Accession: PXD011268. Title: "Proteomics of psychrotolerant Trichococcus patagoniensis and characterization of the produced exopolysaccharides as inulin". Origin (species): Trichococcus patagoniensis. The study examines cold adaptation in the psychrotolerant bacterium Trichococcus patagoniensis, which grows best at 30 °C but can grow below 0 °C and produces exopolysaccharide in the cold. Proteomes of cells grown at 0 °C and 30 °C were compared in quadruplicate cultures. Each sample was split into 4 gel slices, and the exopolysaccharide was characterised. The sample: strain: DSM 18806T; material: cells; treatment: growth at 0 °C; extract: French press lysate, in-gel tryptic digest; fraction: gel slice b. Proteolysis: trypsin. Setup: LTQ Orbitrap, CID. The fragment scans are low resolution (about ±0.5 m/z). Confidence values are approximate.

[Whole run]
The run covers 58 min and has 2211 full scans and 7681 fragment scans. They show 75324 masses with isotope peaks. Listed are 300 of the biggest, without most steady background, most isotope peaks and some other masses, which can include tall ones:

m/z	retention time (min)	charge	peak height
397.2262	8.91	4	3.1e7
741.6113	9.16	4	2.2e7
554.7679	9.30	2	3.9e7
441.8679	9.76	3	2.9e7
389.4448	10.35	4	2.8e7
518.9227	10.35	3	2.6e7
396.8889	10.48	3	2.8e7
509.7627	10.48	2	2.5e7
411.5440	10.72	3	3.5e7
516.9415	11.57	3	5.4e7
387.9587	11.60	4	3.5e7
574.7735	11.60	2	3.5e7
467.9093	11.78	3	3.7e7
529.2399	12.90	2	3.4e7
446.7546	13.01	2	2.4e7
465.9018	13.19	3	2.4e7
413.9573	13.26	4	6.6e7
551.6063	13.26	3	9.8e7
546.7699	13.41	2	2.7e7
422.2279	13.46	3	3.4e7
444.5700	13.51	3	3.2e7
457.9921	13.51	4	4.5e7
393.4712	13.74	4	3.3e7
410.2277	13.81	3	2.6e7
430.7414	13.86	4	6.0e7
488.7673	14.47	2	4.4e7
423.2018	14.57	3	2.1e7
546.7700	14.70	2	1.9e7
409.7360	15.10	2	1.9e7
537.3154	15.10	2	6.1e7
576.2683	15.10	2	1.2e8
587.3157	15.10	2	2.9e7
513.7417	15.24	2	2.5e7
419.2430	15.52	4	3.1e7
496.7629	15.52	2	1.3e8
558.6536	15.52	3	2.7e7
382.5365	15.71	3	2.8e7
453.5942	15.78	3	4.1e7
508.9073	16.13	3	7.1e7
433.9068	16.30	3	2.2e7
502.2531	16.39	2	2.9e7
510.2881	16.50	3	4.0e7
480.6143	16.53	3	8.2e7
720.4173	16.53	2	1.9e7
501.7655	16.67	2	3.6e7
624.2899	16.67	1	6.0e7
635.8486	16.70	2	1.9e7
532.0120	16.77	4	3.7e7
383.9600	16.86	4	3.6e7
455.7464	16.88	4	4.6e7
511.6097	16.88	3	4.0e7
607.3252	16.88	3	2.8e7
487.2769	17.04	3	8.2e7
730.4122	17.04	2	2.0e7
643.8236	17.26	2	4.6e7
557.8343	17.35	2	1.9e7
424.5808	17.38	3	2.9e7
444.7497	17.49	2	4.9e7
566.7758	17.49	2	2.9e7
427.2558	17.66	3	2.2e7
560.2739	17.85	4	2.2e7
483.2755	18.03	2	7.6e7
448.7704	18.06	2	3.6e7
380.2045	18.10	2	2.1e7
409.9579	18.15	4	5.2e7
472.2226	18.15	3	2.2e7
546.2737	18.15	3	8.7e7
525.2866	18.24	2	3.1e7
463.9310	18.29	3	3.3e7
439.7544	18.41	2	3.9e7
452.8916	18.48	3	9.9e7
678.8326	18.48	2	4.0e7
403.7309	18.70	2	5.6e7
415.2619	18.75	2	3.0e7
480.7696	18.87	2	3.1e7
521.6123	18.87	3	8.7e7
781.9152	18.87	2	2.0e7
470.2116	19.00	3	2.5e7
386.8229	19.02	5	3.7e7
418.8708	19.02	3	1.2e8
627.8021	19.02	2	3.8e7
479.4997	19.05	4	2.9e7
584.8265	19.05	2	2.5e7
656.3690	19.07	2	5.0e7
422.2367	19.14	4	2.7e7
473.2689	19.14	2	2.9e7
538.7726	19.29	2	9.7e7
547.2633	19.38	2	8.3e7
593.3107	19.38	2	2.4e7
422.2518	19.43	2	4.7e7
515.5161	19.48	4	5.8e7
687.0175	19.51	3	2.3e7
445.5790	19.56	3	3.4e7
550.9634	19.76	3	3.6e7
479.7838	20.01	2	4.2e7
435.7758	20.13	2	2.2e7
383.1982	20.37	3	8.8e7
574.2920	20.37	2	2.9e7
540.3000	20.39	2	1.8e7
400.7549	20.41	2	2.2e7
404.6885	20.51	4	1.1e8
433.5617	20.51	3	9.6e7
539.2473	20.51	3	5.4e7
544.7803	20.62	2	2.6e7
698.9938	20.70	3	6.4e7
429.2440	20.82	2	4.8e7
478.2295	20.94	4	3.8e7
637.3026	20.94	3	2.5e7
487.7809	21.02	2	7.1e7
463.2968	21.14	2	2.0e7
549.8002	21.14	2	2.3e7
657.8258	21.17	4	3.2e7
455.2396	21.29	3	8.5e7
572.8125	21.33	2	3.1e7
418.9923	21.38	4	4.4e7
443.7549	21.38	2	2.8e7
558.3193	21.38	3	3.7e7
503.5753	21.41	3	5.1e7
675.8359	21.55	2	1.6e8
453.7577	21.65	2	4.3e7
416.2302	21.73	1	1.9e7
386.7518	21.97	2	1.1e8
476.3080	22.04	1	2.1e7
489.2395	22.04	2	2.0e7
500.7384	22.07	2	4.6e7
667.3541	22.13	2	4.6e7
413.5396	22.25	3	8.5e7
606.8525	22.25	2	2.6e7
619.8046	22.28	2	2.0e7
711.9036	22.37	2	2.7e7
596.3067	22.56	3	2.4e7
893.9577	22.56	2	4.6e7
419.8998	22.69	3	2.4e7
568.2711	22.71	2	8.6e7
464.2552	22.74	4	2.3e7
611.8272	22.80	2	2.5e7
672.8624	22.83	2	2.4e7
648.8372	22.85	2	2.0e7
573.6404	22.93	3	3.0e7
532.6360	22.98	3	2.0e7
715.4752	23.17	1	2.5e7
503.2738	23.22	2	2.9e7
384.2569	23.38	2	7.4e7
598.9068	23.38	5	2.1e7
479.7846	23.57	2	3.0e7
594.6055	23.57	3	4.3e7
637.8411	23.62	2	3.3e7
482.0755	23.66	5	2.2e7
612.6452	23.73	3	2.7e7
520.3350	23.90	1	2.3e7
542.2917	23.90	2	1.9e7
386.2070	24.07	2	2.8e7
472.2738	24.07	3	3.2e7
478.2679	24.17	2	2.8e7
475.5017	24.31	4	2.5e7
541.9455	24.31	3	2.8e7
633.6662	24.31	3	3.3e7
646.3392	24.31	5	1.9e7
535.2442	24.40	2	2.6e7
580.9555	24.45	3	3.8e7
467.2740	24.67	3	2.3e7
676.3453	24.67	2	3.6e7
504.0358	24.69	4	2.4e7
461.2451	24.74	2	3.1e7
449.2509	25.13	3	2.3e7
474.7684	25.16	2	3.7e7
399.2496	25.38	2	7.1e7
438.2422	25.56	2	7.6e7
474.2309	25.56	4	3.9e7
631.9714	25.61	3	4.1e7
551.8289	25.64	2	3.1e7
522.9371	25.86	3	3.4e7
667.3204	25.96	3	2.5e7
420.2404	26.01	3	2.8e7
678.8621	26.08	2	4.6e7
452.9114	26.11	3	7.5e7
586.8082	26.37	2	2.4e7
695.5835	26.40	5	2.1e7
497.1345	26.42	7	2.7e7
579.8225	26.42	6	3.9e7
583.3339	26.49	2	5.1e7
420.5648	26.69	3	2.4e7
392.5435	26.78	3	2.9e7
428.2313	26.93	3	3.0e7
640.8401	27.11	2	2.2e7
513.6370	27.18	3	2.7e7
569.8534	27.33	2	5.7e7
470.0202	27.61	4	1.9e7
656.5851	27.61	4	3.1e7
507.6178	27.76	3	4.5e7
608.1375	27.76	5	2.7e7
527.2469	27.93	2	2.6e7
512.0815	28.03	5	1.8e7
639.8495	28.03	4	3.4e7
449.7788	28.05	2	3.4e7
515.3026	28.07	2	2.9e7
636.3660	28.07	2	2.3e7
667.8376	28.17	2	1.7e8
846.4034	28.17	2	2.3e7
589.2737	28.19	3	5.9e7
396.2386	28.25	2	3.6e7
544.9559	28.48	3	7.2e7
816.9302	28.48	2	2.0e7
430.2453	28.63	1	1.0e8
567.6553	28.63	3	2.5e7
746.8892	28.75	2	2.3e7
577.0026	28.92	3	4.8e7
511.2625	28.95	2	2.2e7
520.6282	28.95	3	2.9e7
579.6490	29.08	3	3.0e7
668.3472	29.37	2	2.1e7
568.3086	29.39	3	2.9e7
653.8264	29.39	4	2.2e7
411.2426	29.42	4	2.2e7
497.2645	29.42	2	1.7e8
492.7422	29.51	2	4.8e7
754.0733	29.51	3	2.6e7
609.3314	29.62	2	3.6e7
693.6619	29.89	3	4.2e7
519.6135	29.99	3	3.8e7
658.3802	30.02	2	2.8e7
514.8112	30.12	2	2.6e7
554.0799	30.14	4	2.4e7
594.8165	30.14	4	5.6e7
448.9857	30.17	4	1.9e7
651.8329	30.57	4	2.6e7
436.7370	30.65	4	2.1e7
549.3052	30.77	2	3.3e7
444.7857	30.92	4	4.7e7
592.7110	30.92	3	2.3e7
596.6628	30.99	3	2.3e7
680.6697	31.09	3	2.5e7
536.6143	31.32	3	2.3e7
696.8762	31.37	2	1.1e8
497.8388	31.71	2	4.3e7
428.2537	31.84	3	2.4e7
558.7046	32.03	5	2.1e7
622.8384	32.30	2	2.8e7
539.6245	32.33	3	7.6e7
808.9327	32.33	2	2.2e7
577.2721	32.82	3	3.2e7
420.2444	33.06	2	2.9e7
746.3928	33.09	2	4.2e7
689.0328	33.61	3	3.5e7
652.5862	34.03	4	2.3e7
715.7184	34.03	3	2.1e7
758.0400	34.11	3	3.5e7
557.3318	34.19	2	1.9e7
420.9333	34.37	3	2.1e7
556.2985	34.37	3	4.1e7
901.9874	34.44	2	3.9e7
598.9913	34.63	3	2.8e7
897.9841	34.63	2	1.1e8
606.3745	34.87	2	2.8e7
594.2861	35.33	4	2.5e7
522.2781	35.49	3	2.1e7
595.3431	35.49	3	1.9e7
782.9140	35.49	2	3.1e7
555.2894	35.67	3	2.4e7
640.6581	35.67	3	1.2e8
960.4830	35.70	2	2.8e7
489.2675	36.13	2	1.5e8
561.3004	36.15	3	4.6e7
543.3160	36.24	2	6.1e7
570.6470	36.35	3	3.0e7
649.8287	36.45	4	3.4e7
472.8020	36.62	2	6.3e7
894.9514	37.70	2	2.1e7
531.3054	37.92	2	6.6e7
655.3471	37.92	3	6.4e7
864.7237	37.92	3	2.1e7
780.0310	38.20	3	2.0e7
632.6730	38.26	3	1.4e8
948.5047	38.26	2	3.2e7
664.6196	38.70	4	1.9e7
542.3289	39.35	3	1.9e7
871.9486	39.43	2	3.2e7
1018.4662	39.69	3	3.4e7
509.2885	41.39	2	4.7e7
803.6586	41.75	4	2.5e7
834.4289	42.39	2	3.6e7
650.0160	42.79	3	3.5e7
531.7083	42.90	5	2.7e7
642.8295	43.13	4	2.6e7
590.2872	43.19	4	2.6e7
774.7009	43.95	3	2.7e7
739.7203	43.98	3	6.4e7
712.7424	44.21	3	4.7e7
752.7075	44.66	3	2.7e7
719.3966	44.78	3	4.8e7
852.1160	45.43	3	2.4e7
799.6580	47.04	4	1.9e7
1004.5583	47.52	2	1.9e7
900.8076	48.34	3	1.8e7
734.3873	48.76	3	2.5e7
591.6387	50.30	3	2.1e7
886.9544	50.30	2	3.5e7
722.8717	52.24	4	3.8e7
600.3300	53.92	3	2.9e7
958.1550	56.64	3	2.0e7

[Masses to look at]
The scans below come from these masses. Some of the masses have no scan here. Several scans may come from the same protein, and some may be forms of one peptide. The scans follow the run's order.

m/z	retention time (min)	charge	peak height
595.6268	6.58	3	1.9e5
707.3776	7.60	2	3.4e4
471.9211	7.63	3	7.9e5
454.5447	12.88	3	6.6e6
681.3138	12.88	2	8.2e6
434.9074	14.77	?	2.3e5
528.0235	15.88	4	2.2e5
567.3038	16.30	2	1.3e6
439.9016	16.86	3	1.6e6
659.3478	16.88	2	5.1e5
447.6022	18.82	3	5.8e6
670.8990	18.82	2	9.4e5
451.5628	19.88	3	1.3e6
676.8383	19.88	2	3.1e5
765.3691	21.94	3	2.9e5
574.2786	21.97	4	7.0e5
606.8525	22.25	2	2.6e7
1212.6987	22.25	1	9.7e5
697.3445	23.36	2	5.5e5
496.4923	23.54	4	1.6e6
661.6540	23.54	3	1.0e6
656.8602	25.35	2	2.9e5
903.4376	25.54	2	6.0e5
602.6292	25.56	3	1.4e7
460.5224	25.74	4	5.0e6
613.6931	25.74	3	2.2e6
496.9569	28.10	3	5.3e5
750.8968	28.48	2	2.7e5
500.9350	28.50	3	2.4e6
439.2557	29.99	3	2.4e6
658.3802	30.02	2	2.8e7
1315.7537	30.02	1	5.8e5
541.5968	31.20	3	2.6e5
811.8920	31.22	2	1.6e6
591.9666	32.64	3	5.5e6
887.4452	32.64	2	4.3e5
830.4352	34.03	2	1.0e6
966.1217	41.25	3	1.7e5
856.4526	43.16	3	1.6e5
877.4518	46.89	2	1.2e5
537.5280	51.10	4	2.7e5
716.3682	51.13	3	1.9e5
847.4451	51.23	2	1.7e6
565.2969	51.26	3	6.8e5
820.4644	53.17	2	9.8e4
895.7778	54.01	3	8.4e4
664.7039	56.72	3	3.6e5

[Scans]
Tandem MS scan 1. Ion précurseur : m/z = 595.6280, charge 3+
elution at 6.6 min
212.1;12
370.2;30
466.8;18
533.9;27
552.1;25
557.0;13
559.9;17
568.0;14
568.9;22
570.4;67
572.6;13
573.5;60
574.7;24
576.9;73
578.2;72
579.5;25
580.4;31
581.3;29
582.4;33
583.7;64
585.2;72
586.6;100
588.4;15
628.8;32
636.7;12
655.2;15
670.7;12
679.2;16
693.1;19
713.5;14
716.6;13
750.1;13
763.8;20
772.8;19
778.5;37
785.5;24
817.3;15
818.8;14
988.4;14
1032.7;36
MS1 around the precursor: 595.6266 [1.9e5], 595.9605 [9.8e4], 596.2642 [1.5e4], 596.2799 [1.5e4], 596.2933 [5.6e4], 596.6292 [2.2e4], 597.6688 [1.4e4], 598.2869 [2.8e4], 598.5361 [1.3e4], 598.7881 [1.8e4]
What each peak is: nothing assigned
Candidate: none found

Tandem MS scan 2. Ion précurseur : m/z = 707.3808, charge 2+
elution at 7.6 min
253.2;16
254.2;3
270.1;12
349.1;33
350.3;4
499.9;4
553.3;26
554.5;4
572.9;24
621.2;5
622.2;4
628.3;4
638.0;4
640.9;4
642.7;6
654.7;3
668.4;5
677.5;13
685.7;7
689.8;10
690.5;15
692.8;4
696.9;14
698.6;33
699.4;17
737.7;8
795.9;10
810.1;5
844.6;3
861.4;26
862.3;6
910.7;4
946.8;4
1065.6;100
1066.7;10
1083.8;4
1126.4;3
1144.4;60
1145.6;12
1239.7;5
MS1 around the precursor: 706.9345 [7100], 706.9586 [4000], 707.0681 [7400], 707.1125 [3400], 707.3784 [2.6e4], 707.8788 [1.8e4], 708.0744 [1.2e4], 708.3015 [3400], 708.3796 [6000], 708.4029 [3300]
What each peak is: 1065.6 is b(10); 1144.4 is y(11); 349.1 is y(3); 698.6 is precursor-H2O²⁺; 861.4 is y(8); 553.3 is b(5); 572.9 is y(11)²⁺; 253.2 is b(2)-NH3; 270.1 is b(2); 1066.7 is b(10) M+1; 862.3 is y(8) M+1; 1239.7 is b(12); 554.5 is b(5) M+1
Candidate: LRPGEPKTADSSR, probability 90%
From: DNA-directed RNA polymerase subunit beta (rpoB, A0A2T5IJE2)

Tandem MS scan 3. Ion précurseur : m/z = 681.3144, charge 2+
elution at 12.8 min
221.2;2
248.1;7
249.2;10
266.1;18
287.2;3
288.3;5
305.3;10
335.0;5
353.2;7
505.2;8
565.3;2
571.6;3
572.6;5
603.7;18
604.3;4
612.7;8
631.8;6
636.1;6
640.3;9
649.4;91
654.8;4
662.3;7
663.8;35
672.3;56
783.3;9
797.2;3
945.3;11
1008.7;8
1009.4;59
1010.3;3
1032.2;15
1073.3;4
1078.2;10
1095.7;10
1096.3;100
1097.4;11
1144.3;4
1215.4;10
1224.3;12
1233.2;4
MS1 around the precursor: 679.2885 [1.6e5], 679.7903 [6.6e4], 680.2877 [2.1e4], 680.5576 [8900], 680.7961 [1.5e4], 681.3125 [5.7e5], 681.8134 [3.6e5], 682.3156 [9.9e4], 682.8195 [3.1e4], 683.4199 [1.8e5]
What each peak is: 1096.3 is y(10); 1009.4 is y(9); 672.3 is precursor-H2O²⁺; 603.7 is y(11)-H2O²⁺; 266.1 is b(2); 1224.3 is y(11); 1097.4 is y(10) M+1; 1215.4 is b(11); 783.3 is y(7); 505.2 is y(9)²⁺; 612.7 is y(11)²⁺; 353.2 is b(3); 248.1 is b(2)-H2O; 335.0 is b(3)-H2O; 1073.3 is b(9); 1144.3 is b(10); 1010.3 is y(9) M+1; 797.2 is b(7); 565.3 is y(5)
Candidate: HQSPEFAM[Oxidation]EAAK, probability 99%
From: Phosphoglucomutase (C8U37_106131, A0A2T5IMG8)

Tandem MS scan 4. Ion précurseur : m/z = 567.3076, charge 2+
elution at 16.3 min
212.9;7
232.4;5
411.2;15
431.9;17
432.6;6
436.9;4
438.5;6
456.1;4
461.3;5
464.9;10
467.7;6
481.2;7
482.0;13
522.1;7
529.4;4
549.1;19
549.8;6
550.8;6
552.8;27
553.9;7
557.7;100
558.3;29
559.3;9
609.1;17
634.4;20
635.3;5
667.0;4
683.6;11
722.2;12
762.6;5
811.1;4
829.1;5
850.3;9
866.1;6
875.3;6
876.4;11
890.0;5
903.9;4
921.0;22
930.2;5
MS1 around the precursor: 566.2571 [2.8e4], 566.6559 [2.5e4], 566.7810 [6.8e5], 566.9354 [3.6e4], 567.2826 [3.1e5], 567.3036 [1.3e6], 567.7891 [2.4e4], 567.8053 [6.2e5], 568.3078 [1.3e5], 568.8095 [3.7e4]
What each peak is: 558.3 is precursor-H2O²⁺; 921.0 is y(9); 609.1 is y(6); 722.2 is y(7); 850.3 is y(8); 522.1 is y(5); 212.9 is b(2); 930.2 is b(9); 461.3 is y(9)²⁺; 811.1 is b(8)-H2O
Candidate: IVAQLSC[Carbamidomethyl]GTGK, probability 99%
From: 2,4-dienoyl-CoA reductase-like NADH-dependent reductase (Old Yellow Enzyme family) (C8U37_11831, A0A2T5IEG9)

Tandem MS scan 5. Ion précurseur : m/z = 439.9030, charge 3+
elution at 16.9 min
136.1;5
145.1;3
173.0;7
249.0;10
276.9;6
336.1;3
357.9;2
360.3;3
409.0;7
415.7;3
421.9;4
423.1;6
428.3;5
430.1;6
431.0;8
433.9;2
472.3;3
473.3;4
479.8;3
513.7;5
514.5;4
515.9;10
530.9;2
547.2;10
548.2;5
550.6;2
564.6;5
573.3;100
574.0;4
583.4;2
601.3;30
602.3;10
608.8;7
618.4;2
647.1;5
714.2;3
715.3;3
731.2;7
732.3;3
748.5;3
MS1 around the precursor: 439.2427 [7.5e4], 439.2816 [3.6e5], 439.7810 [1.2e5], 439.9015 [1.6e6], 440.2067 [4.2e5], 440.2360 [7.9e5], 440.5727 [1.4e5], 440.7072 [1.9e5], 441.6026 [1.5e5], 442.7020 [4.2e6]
What each peak is: 573.3 is y(10)²⁺; 515.9 is y(9)²⁺; 608.8 is y(11)²⁺; 173.0 is b(2); 473.3 is y(4); 145.1 is a(2); 472.3 is y(8)²⁺; 479.8 is b(9)²⁺; 360.3 is y(3); 618.4 is b(6)
Candidate: TADSSRNLLNAR, probability 99%
From: DNA-directed RNA polymerase subunit beta (rpoB, A0A2T5IJE2)

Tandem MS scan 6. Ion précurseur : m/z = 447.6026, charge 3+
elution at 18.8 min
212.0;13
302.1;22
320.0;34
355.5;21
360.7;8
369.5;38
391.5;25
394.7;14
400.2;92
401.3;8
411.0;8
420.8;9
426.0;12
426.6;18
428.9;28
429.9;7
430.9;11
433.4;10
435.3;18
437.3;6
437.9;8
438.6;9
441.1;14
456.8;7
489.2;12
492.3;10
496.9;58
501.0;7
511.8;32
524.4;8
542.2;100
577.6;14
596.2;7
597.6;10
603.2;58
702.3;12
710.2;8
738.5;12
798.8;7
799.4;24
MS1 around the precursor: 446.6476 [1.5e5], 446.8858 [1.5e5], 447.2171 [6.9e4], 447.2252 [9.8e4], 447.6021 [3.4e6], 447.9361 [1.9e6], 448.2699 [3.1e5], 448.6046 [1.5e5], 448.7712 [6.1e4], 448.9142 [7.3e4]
What each peak is: 542.2 is b(6); 400.2 is y(8)²⁺; 603.2 is y(6); 496.9 is b(11)-H2O²⁺; 369.5 is b(8)²⁺; 320.0 is b(7)²⁺; 799.4 is y(8); 302.1 is y(6)²⁺; 426.6 is b(9)²⁺; 489.2 is y(5); 702.3 is y(7); 738.5 is b(8); 360.7 is b(8)-H2O²⁺; 524.4 is b(6)-H2O; 456.8 is y(9)²⁺
Candidate: KAAGTLPVNGTALK, probability 90%
From: Phosphoglucomutase (C8U37_106131, A0A2T5IMG8)

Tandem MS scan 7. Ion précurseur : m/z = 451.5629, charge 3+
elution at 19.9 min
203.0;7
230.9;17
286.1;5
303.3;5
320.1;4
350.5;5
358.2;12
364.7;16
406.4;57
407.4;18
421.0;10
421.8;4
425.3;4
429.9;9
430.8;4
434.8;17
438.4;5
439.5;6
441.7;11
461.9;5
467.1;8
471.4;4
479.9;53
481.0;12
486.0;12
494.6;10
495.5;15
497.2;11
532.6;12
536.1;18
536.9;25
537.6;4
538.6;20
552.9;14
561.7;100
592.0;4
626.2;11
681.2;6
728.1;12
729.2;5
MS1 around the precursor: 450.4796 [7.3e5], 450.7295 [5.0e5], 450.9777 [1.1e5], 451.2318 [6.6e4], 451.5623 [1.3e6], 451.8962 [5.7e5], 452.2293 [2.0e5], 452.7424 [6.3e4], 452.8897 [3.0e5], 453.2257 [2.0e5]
What each peak is: 561.7 is y(9)²⁺; 230.9 is b(2); 434.8 is b(8)-H2O²⁺; 552.9 is y(9)-H2O²⁺; 497.2 is y(8)²⁺; 626.2 is y(10)²⁺; 467.1 is y(3); 203.0 is a(2); 681.2 is y(5); 286.1 is y(2)-H2O; 461.9 is y(7)²⁺
Candidate: TEEALKDVYER, probability 99%
From: DNA-directed RNA polymerase subunit beta (rpoB, A0A2T5IJE2)

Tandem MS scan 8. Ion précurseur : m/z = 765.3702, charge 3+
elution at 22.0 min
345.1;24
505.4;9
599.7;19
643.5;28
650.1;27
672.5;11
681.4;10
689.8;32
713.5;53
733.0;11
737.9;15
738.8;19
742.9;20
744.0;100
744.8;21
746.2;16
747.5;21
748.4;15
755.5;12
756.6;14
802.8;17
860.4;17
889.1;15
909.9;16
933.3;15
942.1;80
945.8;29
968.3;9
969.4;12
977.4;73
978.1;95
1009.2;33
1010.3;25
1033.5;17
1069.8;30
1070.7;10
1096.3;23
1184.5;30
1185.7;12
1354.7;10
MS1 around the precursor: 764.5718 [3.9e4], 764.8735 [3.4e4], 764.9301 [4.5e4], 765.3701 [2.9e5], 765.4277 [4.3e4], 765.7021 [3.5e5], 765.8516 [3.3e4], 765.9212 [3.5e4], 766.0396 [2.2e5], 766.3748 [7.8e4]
Relative to scan 3, the neutral mass is about 932.47 Da heavier. Recurring here: that scan's y(9), y(9)²⁺ and y(10).
What each peak is: 942.1 is y(16)²⁺; 977.4 is y(17)²⁺; 713.5 is y(19)³⁺; 1009.2 is y(9); 689.8 is y(18)³⁺; 1069.8 is y(19)²⁺; 643.5 is b(12)²⁺; 1010.3 is y(9) M+1; 1096.3 is y(10); 747.5 is b(14)-H2O²⁺; 599.7 is b(11)²⁺; 802.8 is y(14)²⁺; 860.4 is y(15)²⁺; 756.6 is b(14)²⁺; 672.5 is y(12)-H2O²⁺ or b(7)-H2O; 681.4 is y(12)²⁺; 505.4 is y(9)²⁺
Candidate: GVAIAYDSRHQSPEFAM[Oxidation]EAAK, probability 99%
From: Phosphoglucomutase (C8U37_106131, A0A2T5IMG8)

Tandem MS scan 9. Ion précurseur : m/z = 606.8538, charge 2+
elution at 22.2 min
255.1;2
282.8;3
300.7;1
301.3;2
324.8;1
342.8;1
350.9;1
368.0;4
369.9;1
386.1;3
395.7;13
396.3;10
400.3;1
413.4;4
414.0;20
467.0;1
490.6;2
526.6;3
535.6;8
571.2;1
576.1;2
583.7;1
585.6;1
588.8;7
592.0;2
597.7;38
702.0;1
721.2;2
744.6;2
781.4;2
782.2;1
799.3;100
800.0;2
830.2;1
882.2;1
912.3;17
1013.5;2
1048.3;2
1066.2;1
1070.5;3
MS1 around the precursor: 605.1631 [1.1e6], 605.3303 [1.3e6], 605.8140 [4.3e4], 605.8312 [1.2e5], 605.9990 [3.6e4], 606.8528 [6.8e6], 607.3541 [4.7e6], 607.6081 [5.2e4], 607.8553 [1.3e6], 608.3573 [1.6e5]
What each peak is: 799.3 is y(8); 597.7 is precursor-H2O²⁺; 414.0 is b(5); 912.3 is y(9); 396.3 is b(5)-H2O; 535.6 is y(11)²⁺; 386.1 is a(5); 526.6 is y(11)-H2O²⁺; 282.8 is b(4)-H2O; 1070.5 is y(11)
Candidate: AAGTLPVNGTALK, probability 99%
From: Phosphoglucomutase (C8U37_106131, A0A2T5IMG8)

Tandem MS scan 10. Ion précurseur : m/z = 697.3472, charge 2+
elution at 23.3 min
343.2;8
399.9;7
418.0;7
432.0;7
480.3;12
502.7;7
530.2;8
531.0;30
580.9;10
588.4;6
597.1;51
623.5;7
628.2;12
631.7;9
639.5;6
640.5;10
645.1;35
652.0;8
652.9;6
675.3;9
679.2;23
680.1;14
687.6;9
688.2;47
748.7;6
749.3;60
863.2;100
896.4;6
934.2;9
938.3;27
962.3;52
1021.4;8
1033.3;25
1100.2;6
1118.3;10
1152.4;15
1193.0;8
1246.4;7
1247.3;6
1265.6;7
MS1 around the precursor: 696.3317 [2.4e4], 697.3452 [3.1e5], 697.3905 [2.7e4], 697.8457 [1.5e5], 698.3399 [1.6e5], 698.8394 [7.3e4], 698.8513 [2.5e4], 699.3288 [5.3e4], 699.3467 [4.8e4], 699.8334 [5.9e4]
What each peak is: 863.2 is y(8); 749.3 is y(7); 962.3 is y(9); 597.1 is y(11)²⁺; 688.2 is precursor-H2O²⁺; 645.1 is b(6); 531.0 is b(5); 1033.3 is y(10); 628.2 is b(6)-NH3; 480.3 is y(4); 1118.3 is b(11); 640.5 is y(12)²⁺; 580.9 is y(5); 631.7 is y(12)-H2O²⁺; 343.2 is b(3)-H2O; 652.0 is y(6); 432.0 is b(4); 896.4 is b(9)-H2O; 1100.2 is b(11)-H2O
Candidate: ISC[Carbamidomethyl]AVNPATGFEK, probability 99%
From: 2,4-dienoyl-CoA reductase-like NADH-dependent reductase (Old Yellow Enzyme family) (C8U37_11831, A0A2T5IEG9)

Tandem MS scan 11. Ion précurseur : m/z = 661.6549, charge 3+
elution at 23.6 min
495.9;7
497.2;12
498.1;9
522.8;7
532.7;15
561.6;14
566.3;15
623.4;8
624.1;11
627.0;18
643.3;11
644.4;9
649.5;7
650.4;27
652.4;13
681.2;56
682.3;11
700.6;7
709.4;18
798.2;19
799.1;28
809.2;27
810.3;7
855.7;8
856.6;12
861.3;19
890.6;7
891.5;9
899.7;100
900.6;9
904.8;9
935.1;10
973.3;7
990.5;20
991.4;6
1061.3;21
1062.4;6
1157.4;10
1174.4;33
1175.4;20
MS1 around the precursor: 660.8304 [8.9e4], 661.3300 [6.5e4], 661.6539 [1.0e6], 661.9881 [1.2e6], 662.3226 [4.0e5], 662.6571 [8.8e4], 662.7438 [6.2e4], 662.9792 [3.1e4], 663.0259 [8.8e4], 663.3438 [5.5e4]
Compared with scan 7, this peptide measures about 630.28 Da heavier. Shared peaks include that scan's y(5), y(8)²⁺ and y(9)²⁺. Shifted by that mass: that scan's b(2) to 861.3 (b(8) here).
What each peak is: 899.7 is y(15)²⁺; 681.2 is y(5); 1174.4 is b(11); 809.2 is y(6); 1061.3 is b(10); 1175.4 is b(11) M+1; 990.5 is b(9); 861.3 is b(8); 798.2 is y(13)²⁺; 709.4 is b(13)²⁺; 566.3 is y(4); 532.7 is y(13)³⁺; 561.6 is y(9)²⁺; 497.2 is y(8)²⁺; 682.3 is y(5) M+1; 935.1 is y(16)²⁺; 904.8 is b(16)²⁺; 855.7 is y(14)²⁺; 890.6 is y(15)-H2O²⁺; 973.3 is b(9)-NH3; 810.3 is y(6) M+1; 495.9 is b(9)²⁺; 1062.4 is b(10) M+1; 991.4 is b(9) M+1
Candidate: NASDSRTEEALKDVYER, probability 99%
From: DNA-directed RNA polymerase subunit beta (rpoB, A0A2T5IJE2)

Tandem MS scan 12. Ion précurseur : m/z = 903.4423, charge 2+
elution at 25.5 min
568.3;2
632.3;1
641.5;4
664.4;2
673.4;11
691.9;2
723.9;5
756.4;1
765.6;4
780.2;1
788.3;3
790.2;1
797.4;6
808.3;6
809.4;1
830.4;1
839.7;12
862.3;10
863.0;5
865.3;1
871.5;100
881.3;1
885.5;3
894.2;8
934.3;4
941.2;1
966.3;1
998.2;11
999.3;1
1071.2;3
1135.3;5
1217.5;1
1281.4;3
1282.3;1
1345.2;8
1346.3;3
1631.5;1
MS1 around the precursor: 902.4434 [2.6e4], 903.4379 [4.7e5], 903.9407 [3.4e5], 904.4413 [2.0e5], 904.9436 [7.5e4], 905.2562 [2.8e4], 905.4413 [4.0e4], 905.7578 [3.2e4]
What each peak is: 998.2 is y(9); 673.4 is y(12)²⁺; 894.2 is precursor-H2O²⁺; 797.4 is y(14)²⁺; 808.3 is b(7); 723.9 is y(13)²⁺; 1135.3 is y(10); 788.3 is y(14)-H2O²⁺; 1281.4 is b(12)-NH3; 999.3 is y(9) M+1; 865.3 is b(8); 1282.3 is b(12)-NH3 M+1; 809.4 is b(7) M+1
Candidate: LVFTPLHGTGQM[Oxidation]M[Oxidation]GER, probability 99%
From: Phosphoglucomutase (C8U37_106131, A0A2T5IMG8)

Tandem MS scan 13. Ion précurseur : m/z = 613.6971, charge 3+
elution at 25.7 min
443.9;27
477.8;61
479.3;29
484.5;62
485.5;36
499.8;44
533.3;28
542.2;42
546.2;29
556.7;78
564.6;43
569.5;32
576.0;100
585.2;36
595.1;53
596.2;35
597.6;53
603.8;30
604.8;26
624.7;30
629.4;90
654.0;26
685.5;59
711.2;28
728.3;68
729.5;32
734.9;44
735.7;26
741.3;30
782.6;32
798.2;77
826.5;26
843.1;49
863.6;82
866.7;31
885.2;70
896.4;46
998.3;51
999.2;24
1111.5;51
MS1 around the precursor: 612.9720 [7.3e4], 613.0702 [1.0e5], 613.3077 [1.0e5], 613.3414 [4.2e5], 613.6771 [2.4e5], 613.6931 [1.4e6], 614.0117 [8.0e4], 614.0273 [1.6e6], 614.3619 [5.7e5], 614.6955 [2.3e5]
What each peak is: 576.0 is y(17)³⁺; 629.4 is y(6); 863.6 is y(17)²⁺; 556.7 is b(11)²⁺; 798.2 is b(16)²⁺; 885.2 is b(9); 728.3 is y(7); 477.8 is y(9)²⁺; 685.5 is y(13)²⁺; 1111.5 is b(11); 998.3 is b(10); 499.8 is b(10)²⁺; 734.9 is y(14)²⁺; 711.2 is y(7)-NH3; 533.3 is y(15)³⁺; 999.2 is b(10) M+1
Candidate: IGAEVKDGDILVGKVTPK, probability 99%
From: DNA-directed RNA polymerase subunit beta (rpoB, A0A2T5IJE2)

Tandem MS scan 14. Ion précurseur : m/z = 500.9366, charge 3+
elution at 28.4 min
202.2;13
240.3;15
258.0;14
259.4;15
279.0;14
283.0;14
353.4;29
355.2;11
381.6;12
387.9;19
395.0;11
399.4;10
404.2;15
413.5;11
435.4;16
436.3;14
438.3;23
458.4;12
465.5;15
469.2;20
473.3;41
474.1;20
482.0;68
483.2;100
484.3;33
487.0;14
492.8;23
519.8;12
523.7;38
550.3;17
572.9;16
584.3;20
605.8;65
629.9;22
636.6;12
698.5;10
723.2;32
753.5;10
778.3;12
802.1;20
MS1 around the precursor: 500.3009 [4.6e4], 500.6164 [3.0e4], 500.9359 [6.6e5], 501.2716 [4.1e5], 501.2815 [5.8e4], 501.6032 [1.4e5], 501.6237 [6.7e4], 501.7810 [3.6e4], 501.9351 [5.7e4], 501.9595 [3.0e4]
What each peak is: 483.2 is b(8)²⁺; 723.2 is b(6); 353.4 is b(6)-H2O²⁺; 435.4 is y(3); 778.3 is y(6)
Candidate: INKYGFIETPYR, probability 85%
From: DNA-directed RNA polymerase subunit beta (rpoB, A0A2T5IJE2)

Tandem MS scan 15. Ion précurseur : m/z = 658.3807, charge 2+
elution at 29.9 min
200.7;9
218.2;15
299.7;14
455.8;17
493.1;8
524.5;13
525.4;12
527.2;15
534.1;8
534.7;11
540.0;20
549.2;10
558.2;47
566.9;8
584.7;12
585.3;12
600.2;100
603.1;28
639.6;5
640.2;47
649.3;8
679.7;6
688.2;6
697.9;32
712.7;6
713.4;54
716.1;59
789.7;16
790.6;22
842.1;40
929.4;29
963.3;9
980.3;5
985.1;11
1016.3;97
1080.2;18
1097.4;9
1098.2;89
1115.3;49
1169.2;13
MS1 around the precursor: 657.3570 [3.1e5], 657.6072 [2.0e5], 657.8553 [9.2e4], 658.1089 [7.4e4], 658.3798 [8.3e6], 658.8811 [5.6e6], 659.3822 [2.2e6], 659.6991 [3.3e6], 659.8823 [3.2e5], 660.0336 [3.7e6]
What each peak is: 600.2 is y(6); 1016.3 is y(10); 1098.2 is b(11); 716.1 is b(7); 713.4 is y(7); 1115.3 is y(11); 558.2 is y(11)²⁺; 842.1 is y(8); 929.4 is y(9); 603.1 is b(6); 299.7 is b(3); 1169.2 is b(12); 985.1 is b(10); 549.2 is y(11)-H2O²⁺; 1097.4 is y(11)-H2O; 200.7 is b(2); 649.3 is precursor-H2O²⁺; 688.2 is a(7)
Candidate: SIVSSELPTAIAK, probability 99%
From: Phosphoglucomutase (C8U37_106131, A0A2T5IMG8)

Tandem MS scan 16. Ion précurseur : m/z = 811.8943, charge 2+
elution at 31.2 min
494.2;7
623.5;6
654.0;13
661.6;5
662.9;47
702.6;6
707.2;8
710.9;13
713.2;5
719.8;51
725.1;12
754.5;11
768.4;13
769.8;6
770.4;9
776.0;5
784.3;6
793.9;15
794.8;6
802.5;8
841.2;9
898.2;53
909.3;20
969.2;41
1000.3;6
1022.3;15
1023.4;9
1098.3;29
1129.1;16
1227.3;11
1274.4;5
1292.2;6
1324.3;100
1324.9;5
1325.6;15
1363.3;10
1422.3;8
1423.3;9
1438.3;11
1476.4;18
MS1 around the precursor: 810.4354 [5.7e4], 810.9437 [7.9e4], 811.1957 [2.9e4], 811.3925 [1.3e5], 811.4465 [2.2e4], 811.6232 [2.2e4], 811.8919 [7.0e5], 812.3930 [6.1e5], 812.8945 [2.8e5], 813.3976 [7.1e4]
What each peak is: 1324.3 is y(12); 898.2 is y(8); 719.8 is y(13)²⁺; 662.9 is y(12)²⁺; 969.2 is y(9); 1098.3 is y(10); 1476.4 is b(14); 1129.1 is b(11); 768.4 is y(14)²⁺; 654.0 is b(6); 725.1 is b(7); 1227.3 is y(11); 1438.3 is y(13); 1363.3 is b(13); 841.2 is y(7); 707.2 is b(7)-H2O; 494.2 is y(4); 1292.2 is b(12); 1000.3 is b(10); 1274.4 is b(12)-H2O
Candidate: SPNPEEAGAFEYAIK, probability 99%
From: Phosphoglucomutase (C8U37_106131, A0A2T5IMG8)

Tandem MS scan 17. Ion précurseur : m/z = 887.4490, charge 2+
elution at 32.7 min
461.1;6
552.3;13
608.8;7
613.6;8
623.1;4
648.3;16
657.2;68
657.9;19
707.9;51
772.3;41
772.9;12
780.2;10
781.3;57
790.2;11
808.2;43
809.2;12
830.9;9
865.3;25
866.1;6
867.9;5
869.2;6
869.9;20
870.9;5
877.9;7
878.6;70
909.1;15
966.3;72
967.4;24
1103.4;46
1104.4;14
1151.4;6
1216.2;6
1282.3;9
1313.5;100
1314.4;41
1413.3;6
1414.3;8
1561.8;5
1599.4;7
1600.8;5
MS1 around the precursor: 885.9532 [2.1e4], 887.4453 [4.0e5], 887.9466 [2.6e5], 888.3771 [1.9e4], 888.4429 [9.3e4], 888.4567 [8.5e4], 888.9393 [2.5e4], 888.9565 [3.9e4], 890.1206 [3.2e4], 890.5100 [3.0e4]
Compared with scan 12, this peptide measures about 31.99 Da lighter. The peaks in common include that scan's b(8). Moved by the same mass, divided by the ion's charge: that scan's y(9) to 966.3, y(10) to 1103.4, y(12)²⁺ to 657.2, y(13)²⁺ to 707.9, y(14)²⁺ to 781.3.
What each peak is: 1313.5 is y(12); 966.3 is y(9); 878.6 is precursor-H2O²⁺; 657.2 is y(12)²⁺; 781.3 is y(14)²⁺; 707.9 is y(13)²⁺; 1103.4 is y(10); 808.2 is y(7) or b(7); 772.3 is y(14)-H2O²⁺; 1314.4 is y(12) M+1; 865.3 is b(8); 967.4 is y(9) M+1; 648.3 is y(12)-H2O²⁺; 909.1 is y(8); 1104.4 is y(10) M+1; 552.3 is y(10)²⁺; 790.2 is b(7)-H2O or y(7)-H2O; 780.2 is a(7); 1282.3 is b(12); 830.9 is y(15)²⁺; 1414.3 is y(13); 1599.4 is b(15); 608.8 is y(11)²⁺; 461.1 is b(4); 1151.4 is b(11); 1413.3 is b(13); 1216.2 is y(11); 1561.8 is y(14); 623.1 is y(5)
Candidate: LVFTPLHGTGQMMGER, probability 99%
From: Phosphoglucomutase (C8U37_106131, A0A2T5IMG8)

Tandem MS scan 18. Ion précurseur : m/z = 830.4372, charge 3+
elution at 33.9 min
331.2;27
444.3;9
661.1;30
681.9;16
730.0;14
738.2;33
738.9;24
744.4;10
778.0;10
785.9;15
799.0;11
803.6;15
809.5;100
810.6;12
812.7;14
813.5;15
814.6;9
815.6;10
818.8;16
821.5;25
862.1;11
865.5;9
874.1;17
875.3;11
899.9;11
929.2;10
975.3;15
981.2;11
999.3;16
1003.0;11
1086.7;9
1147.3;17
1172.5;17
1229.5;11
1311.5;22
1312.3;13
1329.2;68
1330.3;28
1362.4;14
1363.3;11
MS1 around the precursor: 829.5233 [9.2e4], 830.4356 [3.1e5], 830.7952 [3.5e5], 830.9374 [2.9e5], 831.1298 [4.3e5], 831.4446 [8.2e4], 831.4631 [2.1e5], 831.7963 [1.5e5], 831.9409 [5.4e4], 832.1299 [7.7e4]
What each peak is: nothing assigned
Candidate: no confident match

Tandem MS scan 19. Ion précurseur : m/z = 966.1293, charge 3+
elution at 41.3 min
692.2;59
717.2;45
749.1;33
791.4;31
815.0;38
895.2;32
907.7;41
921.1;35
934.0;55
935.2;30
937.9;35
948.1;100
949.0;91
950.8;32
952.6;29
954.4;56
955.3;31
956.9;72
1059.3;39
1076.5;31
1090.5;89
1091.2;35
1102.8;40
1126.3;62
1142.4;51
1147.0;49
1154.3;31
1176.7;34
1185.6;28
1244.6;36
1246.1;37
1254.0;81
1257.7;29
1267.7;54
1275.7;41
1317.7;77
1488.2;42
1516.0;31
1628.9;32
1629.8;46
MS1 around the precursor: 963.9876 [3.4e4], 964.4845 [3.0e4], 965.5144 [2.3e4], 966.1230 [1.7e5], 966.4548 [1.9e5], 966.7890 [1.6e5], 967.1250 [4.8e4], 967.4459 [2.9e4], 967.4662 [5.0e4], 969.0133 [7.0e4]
What each peak is: 1090.5 is y(20)²⁺; 692.2 is y(7); 1267.7 is y(12); 1147.0 is y(21)²⁺; 1629.8 is b(15); 717.2 is b(7); 1275.7 is y(24)²⁺; 907.7 is b(17)²⁺; 1102.8 is b(20)²⁺; 791.4 is y(8); 1185.6 is b(11)
Candidate: QAFAGELPANWDSELPSYEVGSSQASR, probability 90%
From: Transketolase (C8U37_11147, A0A2T5IJH5)

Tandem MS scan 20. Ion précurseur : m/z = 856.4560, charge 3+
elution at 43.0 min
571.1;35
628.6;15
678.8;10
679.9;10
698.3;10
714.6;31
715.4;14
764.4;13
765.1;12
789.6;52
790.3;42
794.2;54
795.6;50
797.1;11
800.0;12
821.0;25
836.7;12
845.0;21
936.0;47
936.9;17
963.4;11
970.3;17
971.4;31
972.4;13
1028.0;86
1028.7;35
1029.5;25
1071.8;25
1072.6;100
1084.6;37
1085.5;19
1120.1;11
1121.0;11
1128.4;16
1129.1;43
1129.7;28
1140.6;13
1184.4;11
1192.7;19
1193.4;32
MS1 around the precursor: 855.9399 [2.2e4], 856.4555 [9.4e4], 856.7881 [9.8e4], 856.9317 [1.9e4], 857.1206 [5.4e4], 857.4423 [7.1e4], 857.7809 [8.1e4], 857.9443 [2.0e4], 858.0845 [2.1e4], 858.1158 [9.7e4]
What each peak is: 1028.0 is y(20)²⁺; 571.1 is y(11)²⁺ or b(11)²⁺; 714.6 is y(14)²⁺ or b(14)²⁺; 970.3 is y(19)²⁺; 628.6 is y(12)²⁺; 764.4 is y(15)²⁺; 1140.6 is y(11) or b(11); 800.0 is y(23)³⁺; 678.8 is y(13)²⁺
Candidate: LGTELDADILVATDPDADRLGAAVR, probability 90%
From: Phosphoglucomutase (C8U37_106131, A0A2T5IMG8)

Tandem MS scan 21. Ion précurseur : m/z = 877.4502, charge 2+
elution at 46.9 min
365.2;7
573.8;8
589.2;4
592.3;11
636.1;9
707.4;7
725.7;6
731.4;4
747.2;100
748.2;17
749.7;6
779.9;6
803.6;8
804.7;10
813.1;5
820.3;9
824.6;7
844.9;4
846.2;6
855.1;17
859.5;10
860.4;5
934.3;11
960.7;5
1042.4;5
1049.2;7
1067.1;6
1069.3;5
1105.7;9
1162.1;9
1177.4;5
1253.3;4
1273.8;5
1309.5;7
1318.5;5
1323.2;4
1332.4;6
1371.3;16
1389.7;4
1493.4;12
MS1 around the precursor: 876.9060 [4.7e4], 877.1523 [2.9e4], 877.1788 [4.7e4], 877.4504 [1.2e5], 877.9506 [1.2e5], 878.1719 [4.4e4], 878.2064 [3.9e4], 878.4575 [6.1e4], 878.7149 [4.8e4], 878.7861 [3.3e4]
What each peak is: nothing assigned
Candidate: no reliable match

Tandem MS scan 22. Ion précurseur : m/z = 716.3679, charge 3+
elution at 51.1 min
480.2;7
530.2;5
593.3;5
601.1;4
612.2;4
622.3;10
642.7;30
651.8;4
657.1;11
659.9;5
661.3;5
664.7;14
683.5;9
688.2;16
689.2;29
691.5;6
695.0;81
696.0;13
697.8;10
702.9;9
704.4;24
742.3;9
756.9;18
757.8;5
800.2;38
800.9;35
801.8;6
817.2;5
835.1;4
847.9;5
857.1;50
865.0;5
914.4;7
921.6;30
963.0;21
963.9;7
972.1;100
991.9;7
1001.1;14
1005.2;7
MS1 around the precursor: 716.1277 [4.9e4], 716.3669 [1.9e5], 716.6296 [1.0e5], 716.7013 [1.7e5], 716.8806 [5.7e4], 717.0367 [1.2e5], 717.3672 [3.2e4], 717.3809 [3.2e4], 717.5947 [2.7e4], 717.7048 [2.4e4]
What each peak is: 972.1 is y(17)²⁺; 857.1 is y(15)²⁺; 800.2 is y(14)²⁺; 921.6 is y(16)²⁺; 963.0 is y(17)-H2O²⁺; 756.9 is y(13)²⁺; 688.2 is b(7)-H2O; 1001.1 is b(18)²⁺; 657.1 is y(11)²⁺; 742.3 is b(13)²⁺; 914.4 is y(8); 480.2 is y(4); 530.2 is b(5)-H2O; 593.3 is y(5)
Candidate: GM[Oxidation]TELSAEERLLHAIFGEK, probability 99%
From: DNA-directed RNA polymerase subunit beta (rpoB, A0A2T5IJE2)

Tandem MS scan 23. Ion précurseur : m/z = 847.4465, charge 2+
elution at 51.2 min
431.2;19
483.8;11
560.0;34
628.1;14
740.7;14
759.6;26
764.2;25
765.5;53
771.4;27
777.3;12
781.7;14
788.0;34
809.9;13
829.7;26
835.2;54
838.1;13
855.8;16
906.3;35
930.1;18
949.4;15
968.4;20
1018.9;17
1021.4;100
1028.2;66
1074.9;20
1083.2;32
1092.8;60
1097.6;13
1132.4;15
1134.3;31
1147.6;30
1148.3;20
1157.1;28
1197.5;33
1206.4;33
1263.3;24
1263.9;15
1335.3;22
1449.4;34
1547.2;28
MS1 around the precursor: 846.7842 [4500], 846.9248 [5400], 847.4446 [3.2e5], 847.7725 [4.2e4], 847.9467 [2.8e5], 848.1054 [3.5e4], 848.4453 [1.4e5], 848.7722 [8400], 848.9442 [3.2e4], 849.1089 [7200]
What each peak is: 1021.4 is y(9); 835.2 is y(7); 906.3 is y(8); 560.0 is b(5); 1449.4 is y(13); 788.0 is b(7); 1206.4 is b(11); 1134.3 is y(10); 764.2 is y(6); 1263.3 is y(11); 1335.3 is b(12); 431.2 is b(4); 930.1 is b(9); 781.7 is y(14)²⁺; 838.1 is precursor-H2O²⁺
Candidate: MLGEEIDAAYLELVK, probability 99%
From: Phosphoglucomutase (C8U37_106131, A0A2T5IMG8)

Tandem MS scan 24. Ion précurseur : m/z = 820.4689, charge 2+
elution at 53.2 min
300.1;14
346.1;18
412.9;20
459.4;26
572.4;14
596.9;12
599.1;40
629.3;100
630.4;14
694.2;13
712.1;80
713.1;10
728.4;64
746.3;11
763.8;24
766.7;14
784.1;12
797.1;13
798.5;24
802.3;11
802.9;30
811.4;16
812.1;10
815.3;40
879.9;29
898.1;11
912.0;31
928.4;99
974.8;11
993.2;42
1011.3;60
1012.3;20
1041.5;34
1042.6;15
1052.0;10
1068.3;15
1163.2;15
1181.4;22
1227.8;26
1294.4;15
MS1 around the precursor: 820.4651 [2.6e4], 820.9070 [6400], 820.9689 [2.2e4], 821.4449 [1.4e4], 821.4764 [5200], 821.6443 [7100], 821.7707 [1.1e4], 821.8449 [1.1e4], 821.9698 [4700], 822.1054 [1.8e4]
What each peak is: nothing assigned
Candidate: not identified

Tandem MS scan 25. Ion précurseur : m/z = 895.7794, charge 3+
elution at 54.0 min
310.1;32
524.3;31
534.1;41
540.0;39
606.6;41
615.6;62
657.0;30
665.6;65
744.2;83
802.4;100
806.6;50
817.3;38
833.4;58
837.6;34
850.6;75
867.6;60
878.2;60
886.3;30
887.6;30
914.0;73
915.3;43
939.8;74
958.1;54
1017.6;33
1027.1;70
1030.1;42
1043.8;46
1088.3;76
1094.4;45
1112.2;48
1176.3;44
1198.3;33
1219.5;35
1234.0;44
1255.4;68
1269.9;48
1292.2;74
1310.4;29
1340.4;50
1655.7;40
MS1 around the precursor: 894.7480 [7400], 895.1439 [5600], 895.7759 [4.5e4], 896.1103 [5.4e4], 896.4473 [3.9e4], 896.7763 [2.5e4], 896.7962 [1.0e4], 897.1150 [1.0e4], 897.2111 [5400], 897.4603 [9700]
What each peak is: 744.2 is b(13)²⁺; 914.0 is b(17)-H2O²⁺; 1269.9 is b(23)²⁺; 1655.7 is y(15); 1198.3 is y(11); 887.6 is b(16)²⁺; 1310.4 is y(12)-NH3
Candidate: TQAVM[Oxidation]EIIQTVQENGDAALFEYAK, probability 60%
From: Histidinol dehydrogenase (hisD, A0A2T5IDB5), if the peptide is right

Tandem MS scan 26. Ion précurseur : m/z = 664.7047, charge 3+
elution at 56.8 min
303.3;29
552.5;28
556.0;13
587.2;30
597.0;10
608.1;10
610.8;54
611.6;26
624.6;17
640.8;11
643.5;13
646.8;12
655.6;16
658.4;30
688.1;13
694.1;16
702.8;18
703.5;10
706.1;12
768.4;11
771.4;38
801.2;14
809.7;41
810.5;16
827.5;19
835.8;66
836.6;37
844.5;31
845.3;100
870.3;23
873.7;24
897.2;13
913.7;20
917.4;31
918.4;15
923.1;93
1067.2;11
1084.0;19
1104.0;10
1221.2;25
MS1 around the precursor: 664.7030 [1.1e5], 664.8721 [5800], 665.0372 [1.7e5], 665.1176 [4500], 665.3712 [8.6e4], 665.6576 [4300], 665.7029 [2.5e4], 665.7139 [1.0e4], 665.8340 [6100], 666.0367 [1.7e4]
What each peak is: 845.3 is b(17)²⁺; 923.1 is b(19)²⁺; 835.8 is y(17)²⁺; 809.7 is b(16)²⁺; 771.4 is y(8); 917.4 is y(18)²⁺; 658.4 is y(7); 587.2 is y(6); 303.3 is y(3); 873.7 is b(18)²⁺; 870.3 is y(9); 801.2 is b(8)-H2O or b(16)-H2O²⁺; 688.1 is b(7)-H2O; 706.1 is b(7); 703.5 is b(14)²⁺
Candidate: ASYPSTVLMTAVLANVAGVK, probability 90%
From: Histidinol dehydrogenase (hisD, A0A2T5IDB5)

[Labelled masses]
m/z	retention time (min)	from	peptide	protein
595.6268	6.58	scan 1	unassigned	-
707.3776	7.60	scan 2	LRPGEPKTADSSR	rpoB
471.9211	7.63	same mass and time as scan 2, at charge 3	LRPGEPKTADSSR	rpoB
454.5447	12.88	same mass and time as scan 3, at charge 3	HQSPEFAM[Oxidation]EAAK	Phosphoglucomutase (A0A2T5IMG8)
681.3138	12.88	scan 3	HQSPEFAM[Oxidation]EAAK	Phosphoglucomutase (A0A2T5IMG8)
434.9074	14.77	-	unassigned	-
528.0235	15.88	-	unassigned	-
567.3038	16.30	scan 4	IVAQLSC[Carbamidomethyl]GTGK	2,4-dienoyl-CoA reductase-like NADH-dependent reductase (Old Yellow Enzyme family) (A0A2T5IEG9)
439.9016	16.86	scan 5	TADSSRNLLNAR	rpoB
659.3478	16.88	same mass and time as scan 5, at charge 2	TADSSRNLLNAR	rpoB
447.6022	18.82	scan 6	KAAGTLPVNGTALK	Phosphoglucomutase (A0A2T5IMG8)
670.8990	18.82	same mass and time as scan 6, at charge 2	KAAGTLPVNGTALK	Phosphoglucomutase (A0A2T5IMG8)
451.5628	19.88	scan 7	TEEALKDVYER	rpoB
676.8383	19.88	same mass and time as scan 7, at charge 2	TEEALKDVYER	rpoB
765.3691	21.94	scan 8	GVAIAYDSRHQSPEFAM[Oxidation]EAAK	Phosphoglucomutase (A0A2T5IMG8)
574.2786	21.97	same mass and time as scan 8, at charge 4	GVAIAYDSRHQSPEFAM[Oxidation]EAAK	Phosphoglucomutase (A0A2T5IMG8)
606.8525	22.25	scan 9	AAGTLPVNGTALK	Phosphoglucomutase (A0A2T5IMG8)
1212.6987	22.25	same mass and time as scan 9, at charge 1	AAGTLPVNGTALK	Phosphoglucomutase (A0A2T5IMG8)
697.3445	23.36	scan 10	ISC[Carbamidomethyl]AVNPATGFEK	2,4-dienoyl-CoA reductase-like NADH-dependent reductase (Old Yellow Enzyme family) (A0A2T5IEG9)
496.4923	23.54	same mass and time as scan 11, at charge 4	NASDSRTEEALKDVYER	rpoB
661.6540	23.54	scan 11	NASDSRTEEALKDVYER	rpoB
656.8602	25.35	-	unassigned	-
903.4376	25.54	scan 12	LVFTPLHGTGQM[Oxidation]M[Oxidation]GER	Phosphoglucomutase (A0A2T5IMG8)
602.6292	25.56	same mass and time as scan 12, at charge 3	LVFTPLHGTGQM[Oxidation]M[Oxidation]GER	Phosphoglucomutase (A0A2T5IMG8)
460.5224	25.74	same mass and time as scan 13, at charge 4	IGAEVKDGDILVGKVTPK	rpoB
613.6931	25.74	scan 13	IGAEVKDGDILVGKVTPK	rpoB
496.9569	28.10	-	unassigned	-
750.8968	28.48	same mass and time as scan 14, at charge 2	INKYGFIETPYR	rpoB
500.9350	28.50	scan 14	INKYGFIETPYR	rpoB
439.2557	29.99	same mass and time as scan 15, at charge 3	SIVSSELPTAIAK	Phosphoglucomutase (A0A2T5IMG8)
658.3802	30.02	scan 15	SIVSSELPTAIAK	Phosphoglucomutase (A0A2T5IMG8)
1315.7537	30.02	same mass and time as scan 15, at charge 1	SIVSSELPTAIAK	Phosphoglucomutase (A0A2T5IMG8)
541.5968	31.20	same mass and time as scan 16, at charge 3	SPNPEEAGAFEYAIK	Phosphoglucomutase (A0A2T5IMG8)
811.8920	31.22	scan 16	SPNPEEAGAFEYAIK	Phosphoglucomutase (A0A2T5IMG8)
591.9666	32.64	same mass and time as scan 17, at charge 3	LVFTPLHGTGQMMGER	Phosphoglucomutase (A0A2T5IMG8)
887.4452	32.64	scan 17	LVFTPLHGTGQMMGER	Phosphoglucomutase (A0A2T5IMG8)
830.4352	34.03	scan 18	unassigned	-
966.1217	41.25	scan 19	QAFAGELPANWDSELPSYEVGSSQASR	Transketolase (A0A2T5IJH5)
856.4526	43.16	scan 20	LGTELDADILVATDPDADRLGAAVR	Phosphoglucomutase (A0A2T5IMG8)
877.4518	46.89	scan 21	unassigned	-
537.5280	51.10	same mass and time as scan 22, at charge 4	GM[Oxidation]TELSAEERLLHAIFGEK	rpoB
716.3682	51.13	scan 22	GM[Oxidation]TELSAEERLLHAIFGEK	rpoB
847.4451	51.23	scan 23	MLGEEIDAAYLELVK	Phosphoglucomutase (A0A2T5IMG8)
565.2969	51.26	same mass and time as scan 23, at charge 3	MLGEEIDAAYLELVK	Phosphoglucomutase (A0A2T5IMG8)
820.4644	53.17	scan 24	unassigned	-
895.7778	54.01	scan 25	TQAVM[Oxidation]EIIQTVQENGDAALFEYAK (uncertain)	hisD, if the peptide is right
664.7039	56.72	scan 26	ASYPSTVLMTAVLANVAGVK	hisD

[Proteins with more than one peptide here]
- Scans 2, 5, 7, 11, 13, 14 and 22: 7 peptides of DNA-directed RNA polymerase subunit beta (rpoB, A0A2T5IJE2). These scans cover residues 228-263, 541-552 and 828-864 of its 1175 residues.
- Scans 3, 6, 8, 9, 12, 15, 16, 17, 20 and 23: 9 peptides of Phosphoglucomutase (C8U37_106131, A0A2T5IMG8). These scans cover residues 87-107, 202-216, 234-249, 277-316 and 343-369 of its 575 residues.
- Scans 4 and 10: 2 peptides of 2,4-dienoyl-CoA reductase-like NADH-dependent reductase (Old Yellow Enzyme family) (C8U37_11831, A0A2T5IEG9). These scans cover residues 99-109 and 360-372 of its 644 residues.